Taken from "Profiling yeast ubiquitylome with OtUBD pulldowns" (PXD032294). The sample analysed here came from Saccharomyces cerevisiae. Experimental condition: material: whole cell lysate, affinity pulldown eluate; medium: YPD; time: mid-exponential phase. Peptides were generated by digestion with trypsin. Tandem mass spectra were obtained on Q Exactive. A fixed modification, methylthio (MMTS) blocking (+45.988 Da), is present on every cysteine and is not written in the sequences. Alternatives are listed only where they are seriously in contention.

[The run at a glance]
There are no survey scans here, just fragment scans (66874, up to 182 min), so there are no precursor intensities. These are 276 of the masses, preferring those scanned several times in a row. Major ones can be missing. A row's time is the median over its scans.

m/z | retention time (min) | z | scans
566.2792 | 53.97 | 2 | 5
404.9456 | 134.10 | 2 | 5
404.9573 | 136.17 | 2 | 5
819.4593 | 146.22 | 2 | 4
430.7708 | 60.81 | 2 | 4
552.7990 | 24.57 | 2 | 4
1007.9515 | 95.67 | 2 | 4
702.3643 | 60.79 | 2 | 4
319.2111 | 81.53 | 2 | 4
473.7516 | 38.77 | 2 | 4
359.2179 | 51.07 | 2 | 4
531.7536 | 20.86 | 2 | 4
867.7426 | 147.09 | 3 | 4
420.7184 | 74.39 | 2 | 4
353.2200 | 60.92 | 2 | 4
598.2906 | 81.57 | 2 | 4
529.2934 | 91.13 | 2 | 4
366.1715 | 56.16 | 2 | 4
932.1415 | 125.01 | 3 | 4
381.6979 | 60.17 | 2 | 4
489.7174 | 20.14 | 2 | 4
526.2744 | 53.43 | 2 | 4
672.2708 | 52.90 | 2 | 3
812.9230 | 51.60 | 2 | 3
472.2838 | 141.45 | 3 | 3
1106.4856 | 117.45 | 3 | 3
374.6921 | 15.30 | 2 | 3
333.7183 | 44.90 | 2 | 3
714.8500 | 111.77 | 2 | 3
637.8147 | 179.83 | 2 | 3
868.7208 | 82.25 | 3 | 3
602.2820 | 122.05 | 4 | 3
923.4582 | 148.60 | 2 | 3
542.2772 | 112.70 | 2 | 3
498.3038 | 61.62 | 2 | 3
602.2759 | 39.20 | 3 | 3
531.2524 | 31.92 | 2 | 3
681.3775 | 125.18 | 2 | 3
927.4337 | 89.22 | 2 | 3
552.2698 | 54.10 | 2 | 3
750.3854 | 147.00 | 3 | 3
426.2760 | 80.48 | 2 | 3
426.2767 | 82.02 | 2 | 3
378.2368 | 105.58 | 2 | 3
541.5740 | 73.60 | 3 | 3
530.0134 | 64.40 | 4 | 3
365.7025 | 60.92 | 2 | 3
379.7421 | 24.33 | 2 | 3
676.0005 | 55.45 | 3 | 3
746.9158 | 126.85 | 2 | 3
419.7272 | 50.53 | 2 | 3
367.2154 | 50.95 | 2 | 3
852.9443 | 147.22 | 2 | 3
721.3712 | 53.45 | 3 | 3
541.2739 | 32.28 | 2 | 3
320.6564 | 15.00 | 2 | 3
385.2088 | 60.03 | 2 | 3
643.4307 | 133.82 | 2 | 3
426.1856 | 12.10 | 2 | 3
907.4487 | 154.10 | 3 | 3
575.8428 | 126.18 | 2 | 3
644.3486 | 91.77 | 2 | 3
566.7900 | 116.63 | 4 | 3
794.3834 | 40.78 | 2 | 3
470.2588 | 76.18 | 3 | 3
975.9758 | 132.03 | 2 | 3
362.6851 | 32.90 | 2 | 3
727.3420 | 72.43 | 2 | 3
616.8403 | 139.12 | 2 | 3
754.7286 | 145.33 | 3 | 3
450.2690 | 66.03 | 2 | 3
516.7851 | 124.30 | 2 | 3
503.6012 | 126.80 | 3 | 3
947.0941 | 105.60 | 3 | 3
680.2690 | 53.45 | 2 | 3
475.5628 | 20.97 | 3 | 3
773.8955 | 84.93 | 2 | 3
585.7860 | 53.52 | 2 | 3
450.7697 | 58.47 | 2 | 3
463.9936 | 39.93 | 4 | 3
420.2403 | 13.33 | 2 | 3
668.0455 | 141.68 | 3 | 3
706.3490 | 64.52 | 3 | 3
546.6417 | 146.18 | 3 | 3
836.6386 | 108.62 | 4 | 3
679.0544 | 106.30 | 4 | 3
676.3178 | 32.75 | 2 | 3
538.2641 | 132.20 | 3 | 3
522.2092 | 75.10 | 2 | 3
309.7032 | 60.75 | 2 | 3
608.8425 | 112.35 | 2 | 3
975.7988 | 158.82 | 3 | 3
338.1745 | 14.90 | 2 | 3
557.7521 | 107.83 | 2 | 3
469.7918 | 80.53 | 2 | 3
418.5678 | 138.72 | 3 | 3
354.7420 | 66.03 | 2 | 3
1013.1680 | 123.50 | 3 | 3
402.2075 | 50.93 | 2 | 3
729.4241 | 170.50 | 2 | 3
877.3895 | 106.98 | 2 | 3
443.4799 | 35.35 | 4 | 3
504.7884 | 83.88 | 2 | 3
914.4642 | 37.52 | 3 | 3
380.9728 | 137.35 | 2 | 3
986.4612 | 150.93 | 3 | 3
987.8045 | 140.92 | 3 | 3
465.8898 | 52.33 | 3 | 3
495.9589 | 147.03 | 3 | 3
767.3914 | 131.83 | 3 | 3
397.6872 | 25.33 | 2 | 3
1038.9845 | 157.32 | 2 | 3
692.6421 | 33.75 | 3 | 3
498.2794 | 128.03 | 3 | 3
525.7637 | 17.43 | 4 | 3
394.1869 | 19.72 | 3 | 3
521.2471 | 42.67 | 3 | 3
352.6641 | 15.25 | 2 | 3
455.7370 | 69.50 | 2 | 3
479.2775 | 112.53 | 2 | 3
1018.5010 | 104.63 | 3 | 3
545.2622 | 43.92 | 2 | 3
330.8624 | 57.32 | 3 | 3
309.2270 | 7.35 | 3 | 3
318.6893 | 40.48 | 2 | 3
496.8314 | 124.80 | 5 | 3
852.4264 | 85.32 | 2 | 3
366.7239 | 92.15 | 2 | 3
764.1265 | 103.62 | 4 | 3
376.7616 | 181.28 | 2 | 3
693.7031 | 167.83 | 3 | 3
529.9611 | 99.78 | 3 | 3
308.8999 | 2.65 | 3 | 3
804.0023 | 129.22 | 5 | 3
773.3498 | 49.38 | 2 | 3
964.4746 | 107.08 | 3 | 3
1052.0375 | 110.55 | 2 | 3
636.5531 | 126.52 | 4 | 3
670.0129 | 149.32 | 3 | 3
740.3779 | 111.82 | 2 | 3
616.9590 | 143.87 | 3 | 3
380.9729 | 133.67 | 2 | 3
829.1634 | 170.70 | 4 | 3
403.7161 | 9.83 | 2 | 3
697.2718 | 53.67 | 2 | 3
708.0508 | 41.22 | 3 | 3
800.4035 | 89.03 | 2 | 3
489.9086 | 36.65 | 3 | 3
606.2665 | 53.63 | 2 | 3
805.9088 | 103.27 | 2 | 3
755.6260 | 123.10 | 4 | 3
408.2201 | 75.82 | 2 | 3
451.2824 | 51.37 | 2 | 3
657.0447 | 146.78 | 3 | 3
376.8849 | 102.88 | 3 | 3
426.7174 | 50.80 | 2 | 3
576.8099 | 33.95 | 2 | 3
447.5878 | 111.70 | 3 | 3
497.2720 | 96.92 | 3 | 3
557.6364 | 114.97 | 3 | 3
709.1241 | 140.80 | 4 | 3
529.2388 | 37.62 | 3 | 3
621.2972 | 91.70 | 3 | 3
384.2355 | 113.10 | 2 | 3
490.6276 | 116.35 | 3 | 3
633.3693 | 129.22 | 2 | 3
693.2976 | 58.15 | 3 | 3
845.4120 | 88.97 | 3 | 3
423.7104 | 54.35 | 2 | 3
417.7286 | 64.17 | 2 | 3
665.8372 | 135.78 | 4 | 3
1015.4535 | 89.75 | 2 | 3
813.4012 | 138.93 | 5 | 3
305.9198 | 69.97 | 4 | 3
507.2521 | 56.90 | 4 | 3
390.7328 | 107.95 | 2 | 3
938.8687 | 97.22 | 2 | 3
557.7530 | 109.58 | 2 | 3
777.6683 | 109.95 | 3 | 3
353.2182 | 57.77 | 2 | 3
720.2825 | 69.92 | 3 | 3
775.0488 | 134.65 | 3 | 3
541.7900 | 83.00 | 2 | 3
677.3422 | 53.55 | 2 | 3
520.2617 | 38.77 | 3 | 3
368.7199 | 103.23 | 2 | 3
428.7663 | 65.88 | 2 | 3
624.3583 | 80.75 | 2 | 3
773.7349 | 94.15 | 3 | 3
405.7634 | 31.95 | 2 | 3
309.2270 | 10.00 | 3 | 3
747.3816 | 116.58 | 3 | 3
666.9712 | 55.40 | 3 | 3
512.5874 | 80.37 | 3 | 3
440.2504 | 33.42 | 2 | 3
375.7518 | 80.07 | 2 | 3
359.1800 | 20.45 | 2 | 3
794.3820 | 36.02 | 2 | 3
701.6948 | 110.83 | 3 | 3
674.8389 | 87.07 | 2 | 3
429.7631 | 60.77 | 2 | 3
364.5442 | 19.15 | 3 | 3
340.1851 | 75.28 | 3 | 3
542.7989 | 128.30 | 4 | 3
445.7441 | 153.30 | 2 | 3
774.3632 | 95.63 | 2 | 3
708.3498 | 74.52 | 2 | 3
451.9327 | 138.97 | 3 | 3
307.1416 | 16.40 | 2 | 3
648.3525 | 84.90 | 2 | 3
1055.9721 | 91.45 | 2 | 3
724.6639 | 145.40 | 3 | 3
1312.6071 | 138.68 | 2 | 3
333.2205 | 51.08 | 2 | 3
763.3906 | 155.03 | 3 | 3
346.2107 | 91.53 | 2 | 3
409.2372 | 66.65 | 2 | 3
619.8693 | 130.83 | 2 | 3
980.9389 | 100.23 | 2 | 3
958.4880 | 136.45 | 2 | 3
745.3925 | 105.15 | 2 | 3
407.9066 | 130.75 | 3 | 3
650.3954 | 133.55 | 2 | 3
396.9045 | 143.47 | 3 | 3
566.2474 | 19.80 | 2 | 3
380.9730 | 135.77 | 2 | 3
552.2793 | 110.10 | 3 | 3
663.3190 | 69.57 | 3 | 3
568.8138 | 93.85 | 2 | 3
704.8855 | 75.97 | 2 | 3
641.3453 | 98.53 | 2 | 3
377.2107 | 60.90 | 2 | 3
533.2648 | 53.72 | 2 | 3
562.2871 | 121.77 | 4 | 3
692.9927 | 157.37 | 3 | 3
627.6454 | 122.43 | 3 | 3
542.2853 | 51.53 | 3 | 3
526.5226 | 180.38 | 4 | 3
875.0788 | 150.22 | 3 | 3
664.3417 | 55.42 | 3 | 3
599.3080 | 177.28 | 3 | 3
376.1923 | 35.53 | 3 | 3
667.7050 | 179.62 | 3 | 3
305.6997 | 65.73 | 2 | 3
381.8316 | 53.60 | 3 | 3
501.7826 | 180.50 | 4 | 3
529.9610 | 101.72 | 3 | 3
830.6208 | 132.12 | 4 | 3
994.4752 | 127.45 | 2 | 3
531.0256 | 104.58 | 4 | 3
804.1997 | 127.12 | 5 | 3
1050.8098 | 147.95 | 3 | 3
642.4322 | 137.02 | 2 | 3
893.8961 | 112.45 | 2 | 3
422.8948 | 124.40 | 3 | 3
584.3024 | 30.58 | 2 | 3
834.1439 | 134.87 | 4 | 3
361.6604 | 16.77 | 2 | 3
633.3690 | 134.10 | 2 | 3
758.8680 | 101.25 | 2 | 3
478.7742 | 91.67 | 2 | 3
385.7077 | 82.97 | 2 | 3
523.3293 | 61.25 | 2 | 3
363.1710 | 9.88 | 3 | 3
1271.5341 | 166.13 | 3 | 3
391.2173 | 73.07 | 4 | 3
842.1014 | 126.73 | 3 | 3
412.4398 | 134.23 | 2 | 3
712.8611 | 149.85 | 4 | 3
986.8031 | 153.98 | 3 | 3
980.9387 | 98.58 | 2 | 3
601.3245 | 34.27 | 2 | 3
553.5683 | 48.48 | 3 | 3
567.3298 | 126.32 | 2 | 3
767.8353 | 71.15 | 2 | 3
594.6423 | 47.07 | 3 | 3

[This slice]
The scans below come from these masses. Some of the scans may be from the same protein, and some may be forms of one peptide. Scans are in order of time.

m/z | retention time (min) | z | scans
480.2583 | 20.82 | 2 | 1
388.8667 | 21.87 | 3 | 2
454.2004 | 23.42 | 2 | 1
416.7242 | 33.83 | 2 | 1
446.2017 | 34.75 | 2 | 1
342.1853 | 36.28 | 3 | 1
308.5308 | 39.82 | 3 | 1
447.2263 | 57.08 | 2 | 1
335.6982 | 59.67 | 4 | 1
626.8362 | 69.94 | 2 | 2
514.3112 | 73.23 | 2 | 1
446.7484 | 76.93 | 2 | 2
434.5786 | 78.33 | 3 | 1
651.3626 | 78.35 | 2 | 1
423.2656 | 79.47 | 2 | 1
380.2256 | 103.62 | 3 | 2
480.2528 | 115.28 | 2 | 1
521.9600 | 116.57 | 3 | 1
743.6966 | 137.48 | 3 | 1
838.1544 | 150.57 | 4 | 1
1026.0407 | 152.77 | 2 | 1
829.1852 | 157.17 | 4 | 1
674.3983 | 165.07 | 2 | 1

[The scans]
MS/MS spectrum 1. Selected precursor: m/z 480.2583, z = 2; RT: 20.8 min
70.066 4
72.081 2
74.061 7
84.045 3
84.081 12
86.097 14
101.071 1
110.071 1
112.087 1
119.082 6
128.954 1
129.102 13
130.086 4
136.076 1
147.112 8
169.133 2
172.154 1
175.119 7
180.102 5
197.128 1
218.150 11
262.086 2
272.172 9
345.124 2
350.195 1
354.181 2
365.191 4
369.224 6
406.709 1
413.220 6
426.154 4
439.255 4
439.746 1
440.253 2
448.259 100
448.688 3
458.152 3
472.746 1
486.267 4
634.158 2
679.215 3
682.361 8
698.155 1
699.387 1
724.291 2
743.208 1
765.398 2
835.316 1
Peak labels: 175.119 [y1 +R], 272.172 [y2 +P], 369.224 [y3 +P], 699.387 [y6 +SSR], 350.195 [y6²⁺], 682.361 [y6-NH3], 197.128 [b2-CH4SO], 448.259 [parent-CH4SO²⁺], 70.066 [immonium P], 86.097 [immonium L/I], 112.087 [immonium R-NH3]
Assignment: LM(ox)SSRPPR - high
Protein: Multifunctional protein URA2 (URA2, P07259)

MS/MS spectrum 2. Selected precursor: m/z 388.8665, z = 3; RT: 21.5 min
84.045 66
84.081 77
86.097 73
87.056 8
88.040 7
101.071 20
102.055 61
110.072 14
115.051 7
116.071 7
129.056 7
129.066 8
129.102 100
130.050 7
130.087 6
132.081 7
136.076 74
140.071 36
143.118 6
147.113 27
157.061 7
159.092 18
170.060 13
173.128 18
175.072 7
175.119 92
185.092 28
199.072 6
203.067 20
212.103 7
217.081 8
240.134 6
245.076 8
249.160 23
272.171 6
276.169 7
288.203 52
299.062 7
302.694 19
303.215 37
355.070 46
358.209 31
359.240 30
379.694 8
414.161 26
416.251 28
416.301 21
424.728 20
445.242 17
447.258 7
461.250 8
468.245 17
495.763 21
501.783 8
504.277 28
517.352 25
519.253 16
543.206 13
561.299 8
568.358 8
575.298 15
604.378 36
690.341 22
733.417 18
Peak labels: 175.119 [y1 +R], 303.215 [y2 +K], 416.301 [y3 +I], 517.352 [y4 +T], 604.378 [y5 +S], 302.694 [y5²⁺], 733.417 [y6 +E], 424.728 [y7²⁺ +D], 468.245 [y8²⁺ +S], 358.209 [y6-H2O²⁺], 212.103 [b2-H2O], 414.161 [b4-H2O], 543.206 [b5-H2O], 101.071 [a1], 84.045 [immonium E-H2O], 84.081 [immonium K-NH3], 86.097 [immonium L/I], 88.040 [immonium D], 102.055 [immonium E]
Assignment: QTSDESTIKR - very high
Protein: Proteasome component ECM29 (ECM29, P38737)

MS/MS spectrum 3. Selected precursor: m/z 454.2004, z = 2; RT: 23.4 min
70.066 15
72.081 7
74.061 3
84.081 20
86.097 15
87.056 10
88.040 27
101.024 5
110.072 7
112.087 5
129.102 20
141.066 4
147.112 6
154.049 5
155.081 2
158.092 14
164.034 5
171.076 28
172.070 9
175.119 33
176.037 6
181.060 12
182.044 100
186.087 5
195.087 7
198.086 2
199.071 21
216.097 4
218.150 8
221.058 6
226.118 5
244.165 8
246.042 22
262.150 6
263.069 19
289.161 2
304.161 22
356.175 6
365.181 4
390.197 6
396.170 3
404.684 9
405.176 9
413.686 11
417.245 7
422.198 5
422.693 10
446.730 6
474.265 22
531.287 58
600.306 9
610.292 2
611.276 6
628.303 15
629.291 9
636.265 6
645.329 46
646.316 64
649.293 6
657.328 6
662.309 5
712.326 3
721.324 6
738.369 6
Peak labels: 175.119 [y1 +R], 304.161 [y2 +E], 417.245 [y3 +I], 474.265 [y4 +G], 531.287 [y5 +G], 645.329 [y6 +N], 263.069 [b2 +DM(ox)], 158.092 [y1-NH3], 628.303 [y6-NH3], 199.071 [b2-CH4SO], 88.040 [a1], 422.198 [parent-CH4SO²⁺], 86.097 [immonium L/I], 87.056 [immonium N], 112.087 [immonium R-NH3]
Assignment: DM(ox)NGGIER - very high
Protein: Multifunctional protein URA2 (URA2, P07259)

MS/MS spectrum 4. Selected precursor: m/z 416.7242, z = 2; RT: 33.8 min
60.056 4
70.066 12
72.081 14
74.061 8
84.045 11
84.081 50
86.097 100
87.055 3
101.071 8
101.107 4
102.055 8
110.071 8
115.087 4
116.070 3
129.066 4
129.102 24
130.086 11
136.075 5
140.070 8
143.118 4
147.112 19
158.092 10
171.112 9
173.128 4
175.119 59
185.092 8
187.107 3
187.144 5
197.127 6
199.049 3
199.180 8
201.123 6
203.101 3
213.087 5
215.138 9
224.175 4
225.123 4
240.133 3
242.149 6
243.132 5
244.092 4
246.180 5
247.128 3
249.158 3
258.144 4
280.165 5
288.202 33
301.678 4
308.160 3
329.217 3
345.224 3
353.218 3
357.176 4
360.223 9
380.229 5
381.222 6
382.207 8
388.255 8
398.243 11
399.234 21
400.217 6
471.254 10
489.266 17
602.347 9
Peak labels: 147.112 [y1 +K], 246.180 [y2 +V], 360.223 [y3 +N], 489.266 [y4 +E], 602.347 [y5 +I], 301.678 [y5²⁺], 129.102 [y1-H2O], 130.086 [y1-NH3], 471.254 [y4-H2O], 213.087 [b2-H2O], 102.055 [a1], 203.101 [a2], 357.176 [int(IEN)], 72.081 [immonium V], 74.061 [immonium T], 84.045 [immonium E-H2O], 84.081 [immonium K-NH3], 86.097 [immonium L/I], 87.055 [immonium N], 101.107 [immonium K]
Assignment: ETIENVK - very high
Protein: Proteasome component ECM29 (ECM29, P38737)

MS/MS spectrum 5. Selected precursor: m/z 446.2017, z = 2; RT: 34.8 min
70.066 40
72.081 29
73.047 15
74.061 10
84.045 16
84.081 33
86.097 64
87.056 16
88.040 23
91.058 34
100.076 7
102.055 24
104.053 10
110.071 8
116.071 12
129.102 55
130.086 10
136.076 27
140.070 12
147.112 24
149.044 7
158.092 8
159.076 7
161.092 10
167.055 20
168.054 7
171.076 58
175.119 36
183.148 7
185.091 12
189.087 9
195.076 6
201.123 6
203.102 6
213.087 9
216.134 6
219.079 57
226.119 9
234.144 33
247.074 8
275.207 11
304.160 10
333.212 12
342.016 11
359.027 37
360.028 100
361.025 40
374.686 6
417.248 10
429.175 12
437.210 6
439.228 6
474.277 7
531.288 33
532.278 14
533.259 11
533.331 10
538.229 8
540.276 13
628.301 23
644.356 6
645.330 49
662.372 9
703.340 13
Compared with scan 3, this peptide measures about 16.00 Da lighter. The peaks in common include scan 3's y1, y2, y3, y5 and y6. Shifted by that mass: that scan's b2 to 247.074.
Peak labels: 175.119 [y1 +R], 304.160 [y2 +E], 417.248 [y3 +I], 531.288 [y5 +GG], 645.330 [y6 +N], 247.074 [b2 +DM], 158.092 [y1-NH3], 628.301 [y6-NH3], 88.040 [a1], 219.079 [a2], 84.045 [immonium E-H2O], 86.097 [immonium L/I], 87.056 [immonium N], 102.055 [immonium E], 104.053 [immonium M]
Assignment: DMNGGIER - very high
Protein: Multifunctional protein URA2 (URA2, P07259)

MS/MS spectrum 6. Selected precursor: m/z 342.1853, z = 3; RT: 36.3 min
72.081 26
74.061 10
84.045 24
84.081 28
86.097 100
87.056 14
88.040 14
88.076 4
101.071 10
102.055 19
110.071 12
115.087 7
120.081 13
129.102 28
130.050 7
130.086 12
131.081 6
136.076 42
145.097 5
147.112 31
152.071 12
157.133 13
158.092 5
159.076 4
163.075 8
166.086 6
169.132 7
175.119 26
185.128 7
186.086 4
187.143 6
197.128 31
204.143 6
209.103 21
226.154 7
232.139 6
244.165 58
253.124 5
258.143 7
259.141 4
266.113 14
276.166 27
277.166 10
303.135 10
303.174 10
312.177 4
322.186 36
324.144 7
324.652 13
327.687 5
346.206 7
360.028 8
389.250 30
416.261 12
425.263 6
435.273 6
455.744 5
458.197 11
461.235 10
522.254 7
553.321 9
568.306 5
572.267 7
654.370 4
Peak labels: 147.112 [y1 +K], 74.061 [y1²⁺], 346.206 [y3 +AQ], 461.235 [y4 +D], 209.103 [b2 +AH], 322.186 [b3 +L], 435.273 [b4 +L], 129.102 [y1-H2O], 130.086 [y1-NH3], 258.143 [y2-NH3], 572.267 [y5-H2O], 84.045 [immonium E-H2O], 84.081 [immonium K-NH3], 86.097 [immonium L/I], 88.040 [immonium D], 101.071 [immonium Q], 102.055 [immonium E], 110.071 [immonium H]
Assignment: AHLLEDAQK - very high
Protein: UBX domain-containing protein 4 (UBX4, P54730)

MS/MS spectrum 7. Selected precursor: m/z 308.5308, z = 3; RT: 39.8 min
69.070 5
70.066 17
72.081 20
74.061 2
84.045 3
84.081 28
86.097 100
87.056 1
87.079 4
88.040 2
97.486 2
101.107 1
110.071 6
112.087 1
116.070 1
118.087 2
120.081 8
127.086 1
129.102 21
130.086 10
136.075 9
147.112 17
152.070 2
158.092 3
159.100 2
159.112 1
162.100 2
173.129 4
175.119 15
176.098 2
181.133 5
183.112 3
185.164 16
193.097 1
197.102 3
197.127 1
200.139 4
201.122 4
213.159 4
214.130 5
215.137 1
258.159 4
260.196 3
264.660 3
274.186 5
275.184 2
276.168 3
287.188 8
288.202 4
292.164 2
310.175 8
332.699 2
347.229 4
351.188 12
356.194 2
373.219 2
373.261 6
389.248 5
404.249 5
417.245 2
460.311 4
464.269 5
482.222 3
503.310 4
Peak labels: 147.112 [y1 +K], 74.061 [y1²⁺], 260.196 [y2 +I], 347.229 [y3 +S], 460.311 [y4 +L], 214.130 [b2 +GR], 351.188 [b3 +H], 176.098 [b3²⁺], 464.269 [b4 +I], 332.699 [b6²⁺ +LS], 129.102 [y1-H2O], 130.086 [y1-NH3], 197.102 [b2-NH3], 173.129 [int(LS-CO)], 183.112 [int(LS-H2O)], 201.122 [int(LS)], 84.081 [immonium K-NH3], 86.097 [immonium L/I], 101.107 [immonium K], 110.071 [immonium H], 112.087 [immonium R-NH3]
Assignment: GRHILSIK - very high
Protein: Multifunctional protein URA2 (URA2, P07259)

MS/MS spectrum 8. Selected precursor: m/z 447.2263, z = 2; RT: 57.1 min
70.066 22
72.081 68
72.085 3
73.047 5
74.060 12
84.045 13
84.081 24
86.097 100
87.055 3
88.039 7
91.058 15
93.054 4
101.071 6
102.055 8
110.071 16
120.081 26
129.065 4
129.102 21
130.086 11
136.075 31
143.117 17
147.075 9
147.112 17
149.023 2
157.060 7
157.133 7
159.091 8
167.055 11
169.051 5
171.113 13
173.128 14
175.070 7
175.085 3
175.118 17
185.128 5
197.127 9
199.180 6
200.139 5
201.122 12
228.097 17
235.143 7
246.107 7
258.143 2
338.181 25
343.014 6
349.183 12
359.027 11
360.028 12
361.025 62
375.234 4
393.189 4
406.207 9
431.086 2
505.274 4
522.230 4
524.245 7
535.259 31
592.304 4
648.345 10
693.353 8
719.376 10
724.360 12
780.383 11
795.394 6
Peak labels: 175.118 [y1 +R], 349.183 [y3 +SS], 535.259 [y4 +W], 648.345 [y5 +L], 719.376 [y6 +A], 175.070 [b2 +SS], 246.107 [b3 +A], 157.060 [b2-H2O], 228.097 [b3-H2O], 147.075 [a2], 86.097 [immonium L/I], 159.091 [immonium W]
Assignment: SSALWSSR - very high
Protein: Proteasome component ECM29 (ECM29, P38737)

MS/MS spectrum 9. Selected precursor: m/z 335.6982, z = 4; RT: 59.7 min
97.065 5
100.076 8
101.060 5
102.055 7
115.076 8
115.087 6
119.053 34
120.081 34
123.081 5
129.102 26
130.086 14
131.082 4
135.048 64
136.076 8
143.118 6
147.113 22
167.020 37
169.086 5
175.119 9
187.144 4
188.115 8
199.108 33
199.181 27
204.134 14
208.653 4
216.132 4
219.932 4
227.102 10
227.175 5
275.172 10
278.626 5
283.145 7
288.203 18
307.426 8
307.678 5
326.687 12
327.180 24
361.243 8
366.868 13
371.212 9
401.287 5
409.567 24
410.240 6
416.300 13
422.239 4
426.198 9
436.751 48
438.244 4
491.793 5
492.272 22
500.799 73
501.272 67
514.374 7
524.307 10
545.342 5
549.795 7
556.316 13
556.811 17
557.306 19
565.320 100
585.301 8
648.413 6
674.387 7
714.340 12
Peak labels: 147.113 [y1 +K], 416.300 [y3 +LR], 208.653 [y3²⁺], 545.342 [y4 +E], 674.387 [y5 +E], 500.799 [y8²⁺ +GLR], 565.320 [y9²⁺ +E], 409.567 [y10³⁺ +P], 307.426 [y10⁴⁺], 129.102 [y1-H2O], 130.086 [y1-NH3], 491.793 [y8-H2O²⁺], 556.316 [y9-H2O²⁺], 556.811 [y9-NH3²⁺], 102.055 [immonium E], 307.678 [y10⁴⁺ 13C]
Assignment: LPEGLREELRK - very high
Protein: Multifunctional protein URA2 (URA2, P07259)

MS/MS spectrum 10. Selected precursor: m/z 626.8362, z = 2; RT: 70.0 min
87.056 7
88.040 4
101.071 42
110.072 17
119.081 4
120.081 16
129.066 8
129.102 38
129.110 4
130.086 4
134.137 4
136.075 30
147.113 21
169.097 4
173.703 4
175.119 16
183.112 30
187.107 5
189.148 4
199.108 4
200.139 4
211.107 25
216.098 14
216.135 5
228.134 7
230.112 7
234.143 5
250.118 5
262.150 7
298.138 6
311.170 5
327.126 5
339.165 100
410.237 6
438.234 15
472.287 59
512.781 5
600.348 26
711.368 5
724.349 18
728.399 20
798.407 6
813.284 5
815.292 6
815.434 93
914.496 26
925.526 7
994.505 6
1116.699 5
Peak labels: 175.119 [y1 +R], 262.150 [y2 +S], 472.287 [y4 +PL], 600.348 [y5 +Q], 728.399 [y6 +Q], 815.434 [y7 +S], 914.496 [y8 +V], 211.107 [b2 +(pyro)-QV], 339.165 [b3 +Q], 438.234 [b4 +V], 798.407 [y7-NH3], 512.781 [y9-H2O²⁺], 183.112 [a2], 311.170 [a3], 410.237 [a4], 169.097 [int(VS-H2O)], 187.107 [int(VS)], 200.139 [int(VQ-CO)], 216.098 [int(SQ)], 228.134 [int(VQ)], 101.071 [immonium Q]
Assignment: (pyro)-QVQVSQQPLSR - very high
Protein: Proteasome component ECM29 (ECM29, P38737)

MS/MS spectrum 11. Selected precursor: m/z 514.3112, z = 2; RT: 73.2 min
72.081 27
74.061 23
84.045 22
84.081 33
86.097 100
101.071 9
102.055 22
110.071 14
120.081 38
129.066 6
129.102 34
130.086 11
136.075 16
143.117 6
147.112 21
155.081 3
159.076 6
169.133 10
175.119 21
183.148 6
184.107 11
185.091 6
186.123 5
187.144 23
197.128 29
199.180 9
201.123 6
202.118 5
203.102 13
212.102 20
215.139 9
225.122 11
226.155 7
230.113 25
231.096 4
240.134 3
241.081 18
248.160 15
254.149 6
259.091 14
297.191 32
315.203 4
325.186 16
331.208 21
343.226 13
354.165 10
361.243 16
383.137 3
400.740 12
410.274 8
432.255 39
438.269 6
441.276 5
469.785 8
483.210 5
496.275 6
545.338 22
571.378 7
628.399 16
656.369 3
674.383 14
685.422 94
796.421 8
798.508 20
Peak labels: 147.112 [y1 +K], 248.160 [y2 +T], 361.243 [y3 +L], 571.378 [y5 +PI], 628.399 [y6 +G], 685.422 [y7 +G], 798.508 [y8 +L], 129.066 [b2 +AG], 230.113 [b3 +T], 129.102 [y1-H2O], 130.086 [y1-NH3], 441.276 [y9-H2O²⁺], 469.785 [y10-H2O²⁺], 212.102 [b3-H2O], 325.186 [b4-H2O], 101.071 [a2], 202.118 [a3], 74.061 [immonium T], 84.081 [immonium K-NH3], 86.097 [immonium L/I]
Assignment: AGTLGGPILTK - very high
Protein: UBX domain-containing protein 4 (UBX4, P54730)

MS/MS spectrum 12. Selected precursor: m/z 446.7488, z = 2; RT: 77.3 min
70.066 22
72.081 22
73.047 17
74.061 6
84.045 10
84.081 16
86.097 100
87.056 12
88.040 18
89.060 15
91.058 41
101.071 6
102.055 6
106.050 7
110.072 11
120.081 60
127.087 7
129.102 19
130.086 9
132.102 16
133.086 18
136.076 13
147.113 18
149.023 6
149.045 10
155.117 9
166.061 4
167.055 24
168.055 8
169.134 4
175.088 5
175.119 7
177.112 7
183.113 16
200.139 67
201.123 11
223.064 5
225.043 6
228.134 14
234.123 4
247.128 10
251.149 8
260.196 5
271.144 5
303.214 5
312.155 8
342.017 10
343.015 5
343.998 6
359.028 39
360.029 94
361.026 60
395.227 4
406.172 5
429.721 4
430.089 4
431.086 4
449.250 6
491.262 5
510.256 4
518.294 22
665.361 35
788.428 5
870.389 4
Peak labels: 147.113 [y1 +K], 260.196 [y2 +I], 518.294 [y5 +GSN], 665.361 [y6 +F], 228.134 [b2 +NL], 129.102 [y1-H2O], 130.086 [y1-NH3], 87.056 [a1], 200.139 [a2], 406.172 [int(FGSN)], 84.081 [immonium K-NH3], 86.097 [immonium L/I], 120.081 [immonium F]
Assignment: NLFGSNIK - very high
Protein: Uncharacterized protein YGL159W (YGL159W, P53110)

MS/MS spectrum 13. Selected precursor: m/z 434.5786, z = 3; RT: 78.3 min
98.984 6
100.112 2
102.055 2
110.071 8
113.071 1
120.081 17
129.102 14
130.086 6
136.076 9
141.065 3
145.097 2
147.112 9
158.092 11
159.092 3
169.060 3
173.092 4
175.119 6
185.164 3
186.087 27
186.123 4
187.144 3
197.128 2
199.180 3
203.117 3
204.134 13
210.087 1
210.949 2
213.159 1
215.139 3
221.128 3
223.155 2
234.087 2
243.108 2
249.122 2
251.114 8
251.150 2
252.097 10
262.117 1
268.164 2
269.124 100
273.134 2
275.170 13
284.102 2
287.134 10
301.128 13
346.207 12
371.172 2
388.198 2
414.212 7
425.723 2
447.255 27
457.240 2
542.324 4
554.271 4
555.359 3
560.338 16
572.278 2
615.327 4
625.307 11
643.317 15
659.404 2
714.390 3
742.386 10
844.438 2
Peak labels: 147.112 [y1 +K], 204.134 [y2 +G], 275.170 [y3 +A], 346.207 [y4 +A], 447.255 [y5 +T], 560.338 [y6 +L], 659.404 [y7 +V], 301.128 [b2 +YH], 414.212 [b3 +I], 572.278 [b5 +GT], 643.317 [b6 +A], 742.386 [b7 +V], 129.102 [y1-H2O], 130.086 [y1-NH3], 186.123 [y2-H2O], 542.324 [y6-H2O], 554.271 [b5-H2O], 625.307 [b6-H2O], 273.134 [a2], 615.327 [a6], 714.390 [a7], 110.071 [immonium H], 136.076 [immonium Y]
Assignment: YHIGTAVLTAAGK - very high
Protein: Ethanolamine-phosphate cytidylyltransferase (ECT1, P33412)

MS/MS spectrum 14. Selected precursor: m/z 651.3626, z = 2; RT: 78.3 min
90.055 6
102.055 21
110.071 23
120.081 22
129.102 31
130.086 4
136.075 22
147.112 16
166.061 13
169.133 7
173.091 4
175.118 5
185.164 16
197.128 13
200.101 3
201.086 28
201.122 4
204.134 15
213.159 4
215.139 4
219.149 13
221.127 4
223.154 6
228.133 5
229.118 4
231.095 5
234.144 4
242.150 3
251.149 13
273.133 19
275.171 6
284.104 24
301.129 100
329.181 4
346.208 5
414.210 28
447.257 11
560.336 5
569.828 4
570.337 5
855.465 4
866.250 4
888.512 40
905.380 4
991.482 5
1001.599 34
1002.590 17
Same neutral mass as scan 13, at another charge and at about the same time. Recurring here: scan 13's b2, b3, y1, y2, y3, y4, y5 and y6.
Peak labels: 147.112 [y1 +K], 204.134 [y2 +G], 275.171 [y3 +A], 346.208 [y4 +A], 447.257 [y5 +T], 560.336 [y6 +L], 888.512 [y10], 1001.599 [y11 +I], 569.828 [y12²⁺ +H], 301.129 [b2 +YH], 414.210 [b3 +I], 855.465 [b8], 129.102 [y1-H2O], 130.086 [y1-NH3], 329.181 [y4-NH3], 273.133 [a2], 173.091 [int(TA)], 185.164 [int(VL-CO)], 197.128 [int(LT-H2O)], 200.101 [int(AAG)], 213.159 [int(VL)], 215.139 [int(LT)], 223.154 [int(HI-CO)], 251.149 [int(HI)], 110.071 [immonium H], 136.075 [immonium Y]
Assignment: YHIGTAVLTAAGK - very high
Protein: Ethanolamine-phosphate cytidylyltransferase (ECT1, P33412)

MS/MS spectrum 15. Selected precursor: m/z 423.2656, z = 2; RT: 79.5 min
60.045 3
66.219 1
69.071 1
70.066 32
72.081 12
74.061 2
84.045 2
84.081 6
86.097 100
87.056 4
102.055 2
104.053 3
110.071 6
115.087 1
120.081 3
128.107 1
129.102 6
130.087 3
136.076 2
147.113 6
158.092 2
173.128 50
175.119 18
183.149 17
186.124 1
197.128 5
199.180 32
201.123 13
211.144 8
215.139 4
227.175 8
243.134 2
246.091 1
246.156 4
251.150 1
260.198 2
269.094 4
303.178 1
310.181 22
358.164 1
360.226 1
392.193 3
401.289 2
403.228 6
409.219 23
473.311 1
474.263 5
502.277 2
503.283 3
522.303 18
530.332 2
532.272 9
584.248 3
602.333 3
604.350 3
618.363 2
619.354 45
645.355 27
Peak labels: 175.119 [y1 +R], 246.156 [y2 +A], 409.219 [y3 +Y], 522.303 [y4 +L], 619.354 [y5 +P], 310.181 [y5²⁺], 227.175 [b2 +IL], 158.092 [y1-NH3], 392.193 [y3-NH3], 602.333 [y5-NH3], 199.180 [a2], 183.149 [int(LP-CO)], 211.144 [int(LP)], 70.066 [immonium P], 86.097 [immonium L/I], 136.076 [immonium Y]
Assignment: ILPLYAR - very high
Protein: Proteasome component ECM29 (ECM29, P38737)

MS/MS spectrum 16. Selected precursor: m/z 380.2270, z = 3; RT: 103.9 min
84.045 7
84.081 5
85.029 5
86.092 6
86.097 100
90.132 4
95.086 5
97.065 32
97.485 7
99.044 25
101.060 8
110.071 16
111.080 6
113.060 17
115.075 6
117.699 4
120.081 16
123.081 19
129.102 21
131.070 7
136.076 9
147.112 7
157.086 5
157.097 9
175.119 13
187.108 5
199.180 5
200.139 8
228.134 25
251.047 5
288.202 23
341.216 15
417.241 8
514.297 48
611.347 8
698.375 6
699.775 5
Peak labels: 175.119 [y1 +R], 288.202 [y2 +L], 417.241 [y3 +E], 514.297 [y4 +P], 611.347 [y5 +P], 698.375 [y6 +S], 228.134 [b2 +IN], 341.216 [b3 +L], 200.139 [a2], 187.108 [int(VS)], 84.045 [immonium E-H2O], 86.097 [immonium L/I]
Assignment: INLVSPPELR picked at isotope +1 - very high
Protein: Multifunctional protein URA2 (URA2, P07259)

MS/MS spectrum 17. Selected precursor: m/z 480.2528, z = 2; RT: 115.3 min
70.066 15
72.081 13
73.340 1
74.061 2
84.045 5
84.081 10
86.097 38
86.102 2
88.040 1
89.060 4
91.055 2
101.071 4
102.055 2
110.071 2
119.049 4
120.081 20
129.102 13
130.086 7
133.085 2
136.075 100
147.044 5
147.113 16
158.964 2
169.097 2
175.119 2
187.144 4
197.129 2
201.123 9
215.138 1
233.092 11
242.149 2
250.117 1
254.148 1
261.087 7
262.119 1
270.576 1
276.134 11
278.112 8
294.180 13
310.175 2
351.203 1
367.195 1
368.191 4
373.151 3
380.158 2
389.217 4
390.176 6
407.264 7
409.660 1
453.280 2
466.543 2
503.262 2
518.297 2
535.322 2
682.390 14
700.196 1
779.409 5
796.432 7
Peak labels: 147.113 [y1 +K], 294.180 [y2 +F], 407.264 [y3 +L], 535.322 [y4 +Q], 682.390 [y5 +F], 796.432 [y6 +N], 278.112 [b2 +YN], 129.102 [y1-H2O], 130.086 [y1-NH3], 518.297 [y4-NH3], 779.409 [y6-NH3], 261.087 [b2-NH3], 250.117 [a2], 242.149 [int(QL)], 262.119 [int(NF)], 276.134 [int(FQ)], 389.217 [int(FQL)], 390.176 [int(NFQ)], 503.262 [int(NFQL)], 84.045 [immonium Q-NH3], 84.081 [immonium K-NH3], 86.097 [immonium L/I], 101.071 [immonium Q], 120.081 [immonium F], 136.075 [immonium Y]
Assignment: YNFQLFK - very high
Protein: UBX domain-containing protein 4 (UBX4, P54730)

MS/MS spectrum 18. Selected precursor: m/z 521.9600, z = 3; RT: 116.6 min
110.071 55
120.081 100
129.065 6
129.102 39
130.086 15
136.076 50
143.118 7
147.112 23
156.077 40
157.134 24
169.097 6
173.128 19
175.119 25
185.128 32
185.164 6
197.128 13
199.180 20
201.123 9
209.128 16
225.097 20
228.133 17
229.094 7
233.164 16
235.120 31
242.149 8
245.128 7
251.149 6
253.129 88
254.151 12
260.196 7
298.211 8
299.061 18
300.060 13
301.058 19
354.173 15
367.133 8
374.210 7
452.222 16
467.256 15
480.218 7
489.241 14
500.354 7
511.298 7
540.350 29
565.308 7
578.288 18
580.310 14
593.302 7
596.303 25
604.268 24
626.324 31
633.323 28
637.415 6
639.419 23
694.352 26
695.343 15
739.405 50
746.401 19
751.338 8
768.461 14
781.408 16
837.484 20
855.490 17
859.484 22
Peak labels: 156.077 [y1 +H], 253.129 [y2 +P], 354.173 [y3 +T], 467.256 [y4 +L], 596.303 [y5 +E], 540.350 [b6], 639.419 [b7 +V], 768.461 [b8 +E], 855.490 [b9 +S], 235.120 [y2-H2O], 578.288 [y5-H2O], 120.081 [b3-H2O²⁺], 233.164 [b5-H2O²⁺], 837.484 [b9-H2O], 242.149 [int(AGL)], 110.071 [immonium H]
Assignment: KAGLLGVESIELTPH - very high
Protein: Multifunctional protein URA2 (URA2, P07259)

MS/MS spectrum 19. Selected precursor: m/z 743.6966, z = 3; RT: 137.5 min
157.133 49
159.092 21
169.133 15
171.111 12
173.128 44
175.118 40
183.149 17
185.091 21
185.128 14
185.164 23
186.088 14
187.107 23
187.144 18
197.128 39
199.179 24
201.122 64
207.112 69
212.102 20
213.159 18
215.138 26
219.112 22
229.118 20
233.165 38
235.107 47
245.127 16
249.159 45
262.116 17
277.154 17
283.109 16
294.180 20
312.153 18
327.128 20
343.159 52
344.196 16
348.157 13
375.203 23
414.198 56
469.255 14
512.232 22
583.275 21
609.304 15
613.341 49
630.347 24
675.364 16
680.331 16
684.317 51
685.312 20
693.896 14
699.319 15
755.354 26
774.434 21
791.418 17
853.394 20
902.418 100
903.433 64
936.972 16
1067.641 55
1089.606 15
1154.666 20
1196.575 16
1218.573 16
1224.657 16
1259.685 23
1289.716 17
Peak labels: 512.232 [y4], 583.275 [y5 +A], 684.317 [y6 +T], 755.354 [y7 +A], 902.418 [y8 +F], 229.118 [b2 +DI], 343.159 [b3 +N], 414.198 [b4 +A], 201.122 [a2], 327.128 [int(PND)]
Assignment: DINALSVSPNDSIFATASYDK picked at isotope +1 - high
Protein: U3 small nucleolar RNA-associated protein 13 (UTP13, Q05946)

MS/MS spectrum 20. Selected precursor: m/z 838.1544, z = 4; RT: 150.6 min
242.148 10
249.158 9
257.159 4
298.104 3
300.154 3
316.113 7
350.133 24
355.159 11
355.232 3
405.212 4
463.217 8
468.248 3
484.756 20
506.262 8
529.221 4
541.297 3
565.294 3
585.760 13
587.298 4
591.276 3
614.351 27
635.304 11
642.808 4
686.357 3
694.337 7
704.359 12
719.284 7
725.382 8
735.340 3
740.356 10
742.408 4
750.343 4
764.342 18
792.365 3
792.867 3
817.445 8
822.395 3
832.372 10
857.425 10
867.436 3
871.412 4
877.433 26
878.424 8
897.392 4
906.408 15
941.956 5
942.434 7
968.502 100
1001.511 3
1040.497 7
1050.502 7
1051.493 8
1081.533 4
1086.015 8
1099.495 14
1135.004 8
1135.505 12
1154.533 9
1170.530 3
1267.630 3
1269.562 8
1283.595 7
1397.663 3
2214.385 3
Peak labels: 614.351 [y5], 742.408 [y6 +Q], 968.502 [y8 +PE], 484.756 [y8²⁺], 541.297 [y9²⁺ +I], 1267.630 [y11 +DA], 740.356 [b5], 1099.495 [b8 +TEE], 1170.530 [b9 +A], 585.760 [b9²⁺], 1283.595 [b10 +I], 735.340 [b12²⁺ +AD], 792.365 [b13²⁺ +N], 906.408 [b15²⁺ +LD], 941.956 [b16²⁺ +A], 1135.004 [b20²⁺], 257.159 [y2-H2O], 725.382 [y6-NH3], 1081.533 [y20-H2O²⁺], 1001.511 [b8-H3PO4], 686.357 [b12-H3PO4²⁺], 857.425 [b15-H3PO4²⁺], 1050.502 [b19-H3PO4²⁺], 1086.015 [b20-H3PO4²⁺], 298.104 [int(AED-H2O)], 300.154 [int(IAD)], 316.113 [int(AED)], 355.159 [int(PEQ)], 565.294 [int(PEQPL)], 694.337 [int(PEQPLE)], 792.867 [b13²⁺ 13C], 1135.505 [b20²⁺ 13C]
Assignment: RRFS(ph)ITEEAIADNLDAAEDAIPEQPLEQK - high / RRFSIT(ph)EEAIADNLDAAEDAIPEQPLEQK - very low
The peaks do not settle the modification site.
Protein: Multifunctional protein URA2 (URA2, P07259)

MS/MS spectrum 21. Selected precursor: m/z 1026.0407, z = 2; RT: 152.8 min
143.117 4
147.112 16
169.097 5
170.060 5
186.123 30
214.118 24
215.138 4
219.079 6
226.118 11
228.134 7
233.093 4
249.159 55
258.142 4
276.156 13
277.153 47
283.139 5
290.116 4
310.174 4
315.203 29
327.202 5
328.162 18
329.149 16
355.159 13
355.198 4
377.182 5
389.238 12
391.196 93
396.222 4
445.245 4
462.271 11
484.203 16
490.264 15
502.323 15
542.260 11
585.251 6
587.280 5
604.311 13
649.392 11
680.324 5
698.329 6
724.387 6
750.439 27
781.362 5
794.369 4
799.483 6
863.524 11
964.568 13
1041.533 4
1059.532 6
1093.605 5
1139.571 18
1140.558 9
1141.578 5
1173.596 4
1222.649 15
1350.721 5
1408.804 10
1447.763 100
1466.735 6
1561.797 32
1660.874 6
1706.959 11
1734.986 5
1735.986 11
Peak labels: 147.112 [y1 +K], 276.156 [y2 +E], 389.238 [y3 +I], 502.323 [y4 +L], 649.392 [y5 +F], 750.439 [y6 +T], 863.524 [y7 +I], 964.568 [y8 +T], 1093.605 [y9 +E], 1222.649 [y10 +E], 1350.721 [y11 +Q], 1447.763 [y12 +P], 724.387 [y12²⁺], 1561.797 [y13 +N], 1660.874 [y14 +V], 277.153 [b2 +YI], 391.196 [b3 +N], 490.264 [b4 +V], 604.311 [b5 +N], 258.142 [y2-H2O], 587.280 [b5-NH3], 249.159 [a2], 462.271 [a4], 186.123 [int(NV-CO)], 214.118 [int(NV)], 215.138 [int(TI)], 226.118 [int(PQ)], 228.134 [int(IN)], 327.202 [int(INV)], 328.162 [int(NVN)], 355.159 [int(PQE)], 484.203 [int(PQEE)], 585.251 [int(PQEET)], 698.329 [int(PQEETI)]
Assignment: YINVNPQEETITFLIEK - very high
Protein: Proteasome component ECM29 (ECM29, P38737)

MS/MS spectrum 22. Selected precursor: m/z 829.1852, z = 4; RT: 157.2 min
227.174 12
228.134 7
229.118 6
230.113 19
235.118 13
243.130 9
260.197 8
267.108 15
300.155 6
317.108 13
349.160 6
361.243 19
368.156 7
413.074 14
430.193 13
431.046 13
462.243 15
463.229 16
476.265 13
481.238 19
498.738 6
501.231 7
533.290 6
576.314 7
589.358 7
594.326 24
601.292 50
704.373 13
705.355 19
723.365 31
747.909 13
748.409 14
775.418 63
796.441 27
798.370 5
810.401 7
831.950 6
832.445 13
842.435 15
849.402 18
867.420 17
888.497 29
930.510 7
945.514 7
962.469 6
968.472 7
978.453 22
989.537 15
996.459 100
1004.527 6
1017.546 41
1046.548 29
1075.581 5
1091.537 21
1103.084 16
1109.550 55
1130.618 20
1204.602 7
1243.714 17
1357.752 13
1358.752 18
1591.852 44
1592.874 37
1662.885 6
Peak labels: 260.197 [y2 +LK], 361.243 [y3 +T], 476.265 [y4 +D], 589.358 [y5 +L], 775.418 [y7 +GE], 888.497 [y8 +I], 1017.546 [y9 +E], 1130.618 [y10 +I], 1243.714 [y11 +L], 1357.752 [y12 +N], 747.909 [y13²⁺ +H], 1591.852 [y14 +P], 796.441 [y14²⁺], 1662.885 [y15 +A], 831.950 [y15²⁺], 945.514 [y17²⁺ +NI], 1046.548 [y19²⁺ +DS], 1103.084 [y20²⁺ +I], 267.108 [b2 +EH], 368.156 [b3 +T], 481.238 [b4 +L], 594.326 [b5 +L], 723.365 [b6 +E], 810.401 [b7 +S], 867.420 [b8 +G], 996.459 [b9 +E], 498.738 [b9²⁺], 1109.550 [b10 +L], 463.229 [b4-H2O], 576.314 [b5-H2O], 705.355 [b6-H2O], 849.402 [b8-H2O], 978.453 [b9-H2O], 1091.537 [b10-H2O], 1204.602 [b11-H2O], 968.472 [a9], 227.174 [int(LL)], 228.134 [int(NI)], 229.118 [int(ID)], 235.118 [int(PH)], 300.155 [int(GEL)], 317.108 [int(DSN)], 349.160 [int(PHN)], 430.193 [int(IDSN)], 462.243 [int(PHNL)], 704.373 [int(PHNLIE)], 748.409 [y13²⁺ 13C], 1358.752 [y12 13C]
Assignment: EHTLLESGELIDSNIAPHNLIEIGELDTLK - very high
Protein: Uncharacterized protein YGL159W (YGL159W, P53110)

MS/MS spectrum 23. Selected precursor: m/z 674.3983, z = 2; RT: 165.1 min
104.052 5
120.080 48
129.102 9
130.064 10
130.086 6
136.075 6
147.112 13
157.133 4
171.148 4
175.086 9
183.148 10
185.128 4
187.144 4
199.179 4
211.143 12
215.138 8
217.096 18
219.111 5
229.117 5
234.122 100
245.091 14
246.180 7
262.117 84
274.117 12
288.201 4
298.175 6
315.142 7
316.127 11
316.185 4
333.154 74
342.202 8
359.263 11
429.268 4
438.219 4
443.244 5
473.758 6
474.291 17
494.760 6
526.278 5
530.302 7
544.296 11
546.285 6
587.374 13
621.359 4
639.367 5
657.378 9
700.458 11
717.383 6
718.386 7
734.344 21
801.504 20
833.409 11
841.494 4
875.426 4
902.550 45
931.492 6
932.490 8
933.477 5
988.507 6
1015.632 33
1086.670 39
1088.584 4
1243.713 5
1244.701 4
Peak labels: 147.112 [y1 +K], 246.180 [y2 +V], 359.263 [y3 +L], 474.291 [y4 +D], 587.374 [y5 +I], 700.458 [y6 +L], 801.504 [y7 +T], 902.550 [y8 +T], 1015.632 [y9 +L], 1086.670 [y10 +A], 262.117 [b2 +NF], 333.154 [b3 +A], 129.102 [y1-H2O], 130.086 [y1-NH3], 245.091 [b2-NH3], 315.142 [b3-H2O], 316.127 [b3-NH3], 234.122 [a2], 157.133 [int(AL-CO)], 185.128 [int(AL)], 187.144 [int(LT-CO)], 215.138 [int(LT)], 219.111 [int(FA)], 229.117 [int(ID)], 298.175 [int(LTT-H2O)], 316.185 [int(LTT)], 342.202 [int(LID)], 429.268 [int(LTTL)], 120.080 [immonium F]
Assignment: NFALTTLIDLVK - very high
Protein: Proteasome component ECM29 (ECM29, P38737)

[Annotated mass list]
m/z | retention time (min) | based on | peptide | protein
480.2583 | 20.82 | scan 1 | LM(ox)SSRPPR | URA2
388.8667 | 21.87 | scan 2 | QTSDESTIKR | ECM29
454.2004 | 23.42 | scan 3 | DM(ox)NGGIER | URA2
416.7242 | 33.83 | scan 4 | ETIENVK | ECM29
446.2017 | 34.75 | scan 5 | DMNGGIER | URA2
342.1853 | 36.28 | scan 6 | AHLLEDAQK | UBX4
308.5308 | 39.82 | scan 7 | GRHILSIK | URA2
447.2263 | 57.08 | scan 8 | SSALWSSR | ECM29
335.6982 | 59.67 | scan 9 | LPEGLREELRK | URA2
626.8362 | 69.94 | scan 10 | (pyro)-QVQVSQQPLSR | ECM29
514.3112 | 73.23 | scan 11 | AGTLGGPILTK | UBX4
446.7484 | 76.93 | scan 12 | NLFGSNIK | YGL159W
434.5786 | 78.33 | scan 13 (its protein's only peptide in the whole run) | YHIGTAVLTAAGK | ECT1 (rests on one peptide)
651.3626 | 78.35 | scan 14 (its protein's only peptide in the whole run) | YHIGTAVLTAAGK | ECT1 (rests on one peptide)
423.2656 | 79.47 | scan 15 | ILPLYAR | ECM29
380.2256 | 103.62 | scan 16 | INLVSPPELR picked at isotope +1 | URA2
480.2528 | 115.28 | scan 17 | YNFQLFK | UBX4
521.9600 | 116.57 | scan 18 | KAGLLGVESIELTPH | URA2
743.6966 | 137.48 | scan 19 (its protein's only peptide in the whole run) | DINALSVSPNDSIFATASYDK picked at isotope +1 | UTP13 (rests on one peptide)
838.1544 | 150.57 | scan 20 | RRFS(ph)ITEEAIADNLDAAEDAIPEQPLEQK (site uncertain) | URA2
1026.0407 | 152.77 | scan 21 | YINVNPQEETITFLIEK | ECM29
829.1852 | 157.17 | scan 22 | EHTLLESGELIDSNIAPHNLIEIGELDTLK | YGL159W
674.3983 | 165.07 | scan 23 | NFALTTLIDLVK | ECM29

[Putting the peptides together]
- Scans 1, 3, 5, 7, 9, 16, 18 and 20: 7 peptides of Multifunctional protein URA2 (URA2, P07259). These scans cover residues 1802-1809, 1854-1890, 1910-1917 and 2088-2122 of its 2214 residues.
- Scans 2, 4, 8, 10, 15, 21 and 23: 7 peptides of Proteasome component ECM29 (ECM29, P38737). These scans cover residues 193-203, 1105-1112, 1296-1307, 1654-1677, 1698-1707 and 1816-1822 of its 1868 residues.
- Scans 6, 11 and 17: 3 peptides of UBX domain-containing protein 4 (UBX4, P54730). These scans cover residues 8-14, 248-258 and 363-371 of its 416 residues.
- Scans 12 and 22: 2 peptides of Uncharacterized protein YGL159W (YGL159W, P53110). These scans cover residues 197-204 and 295-324 of its 370 residues.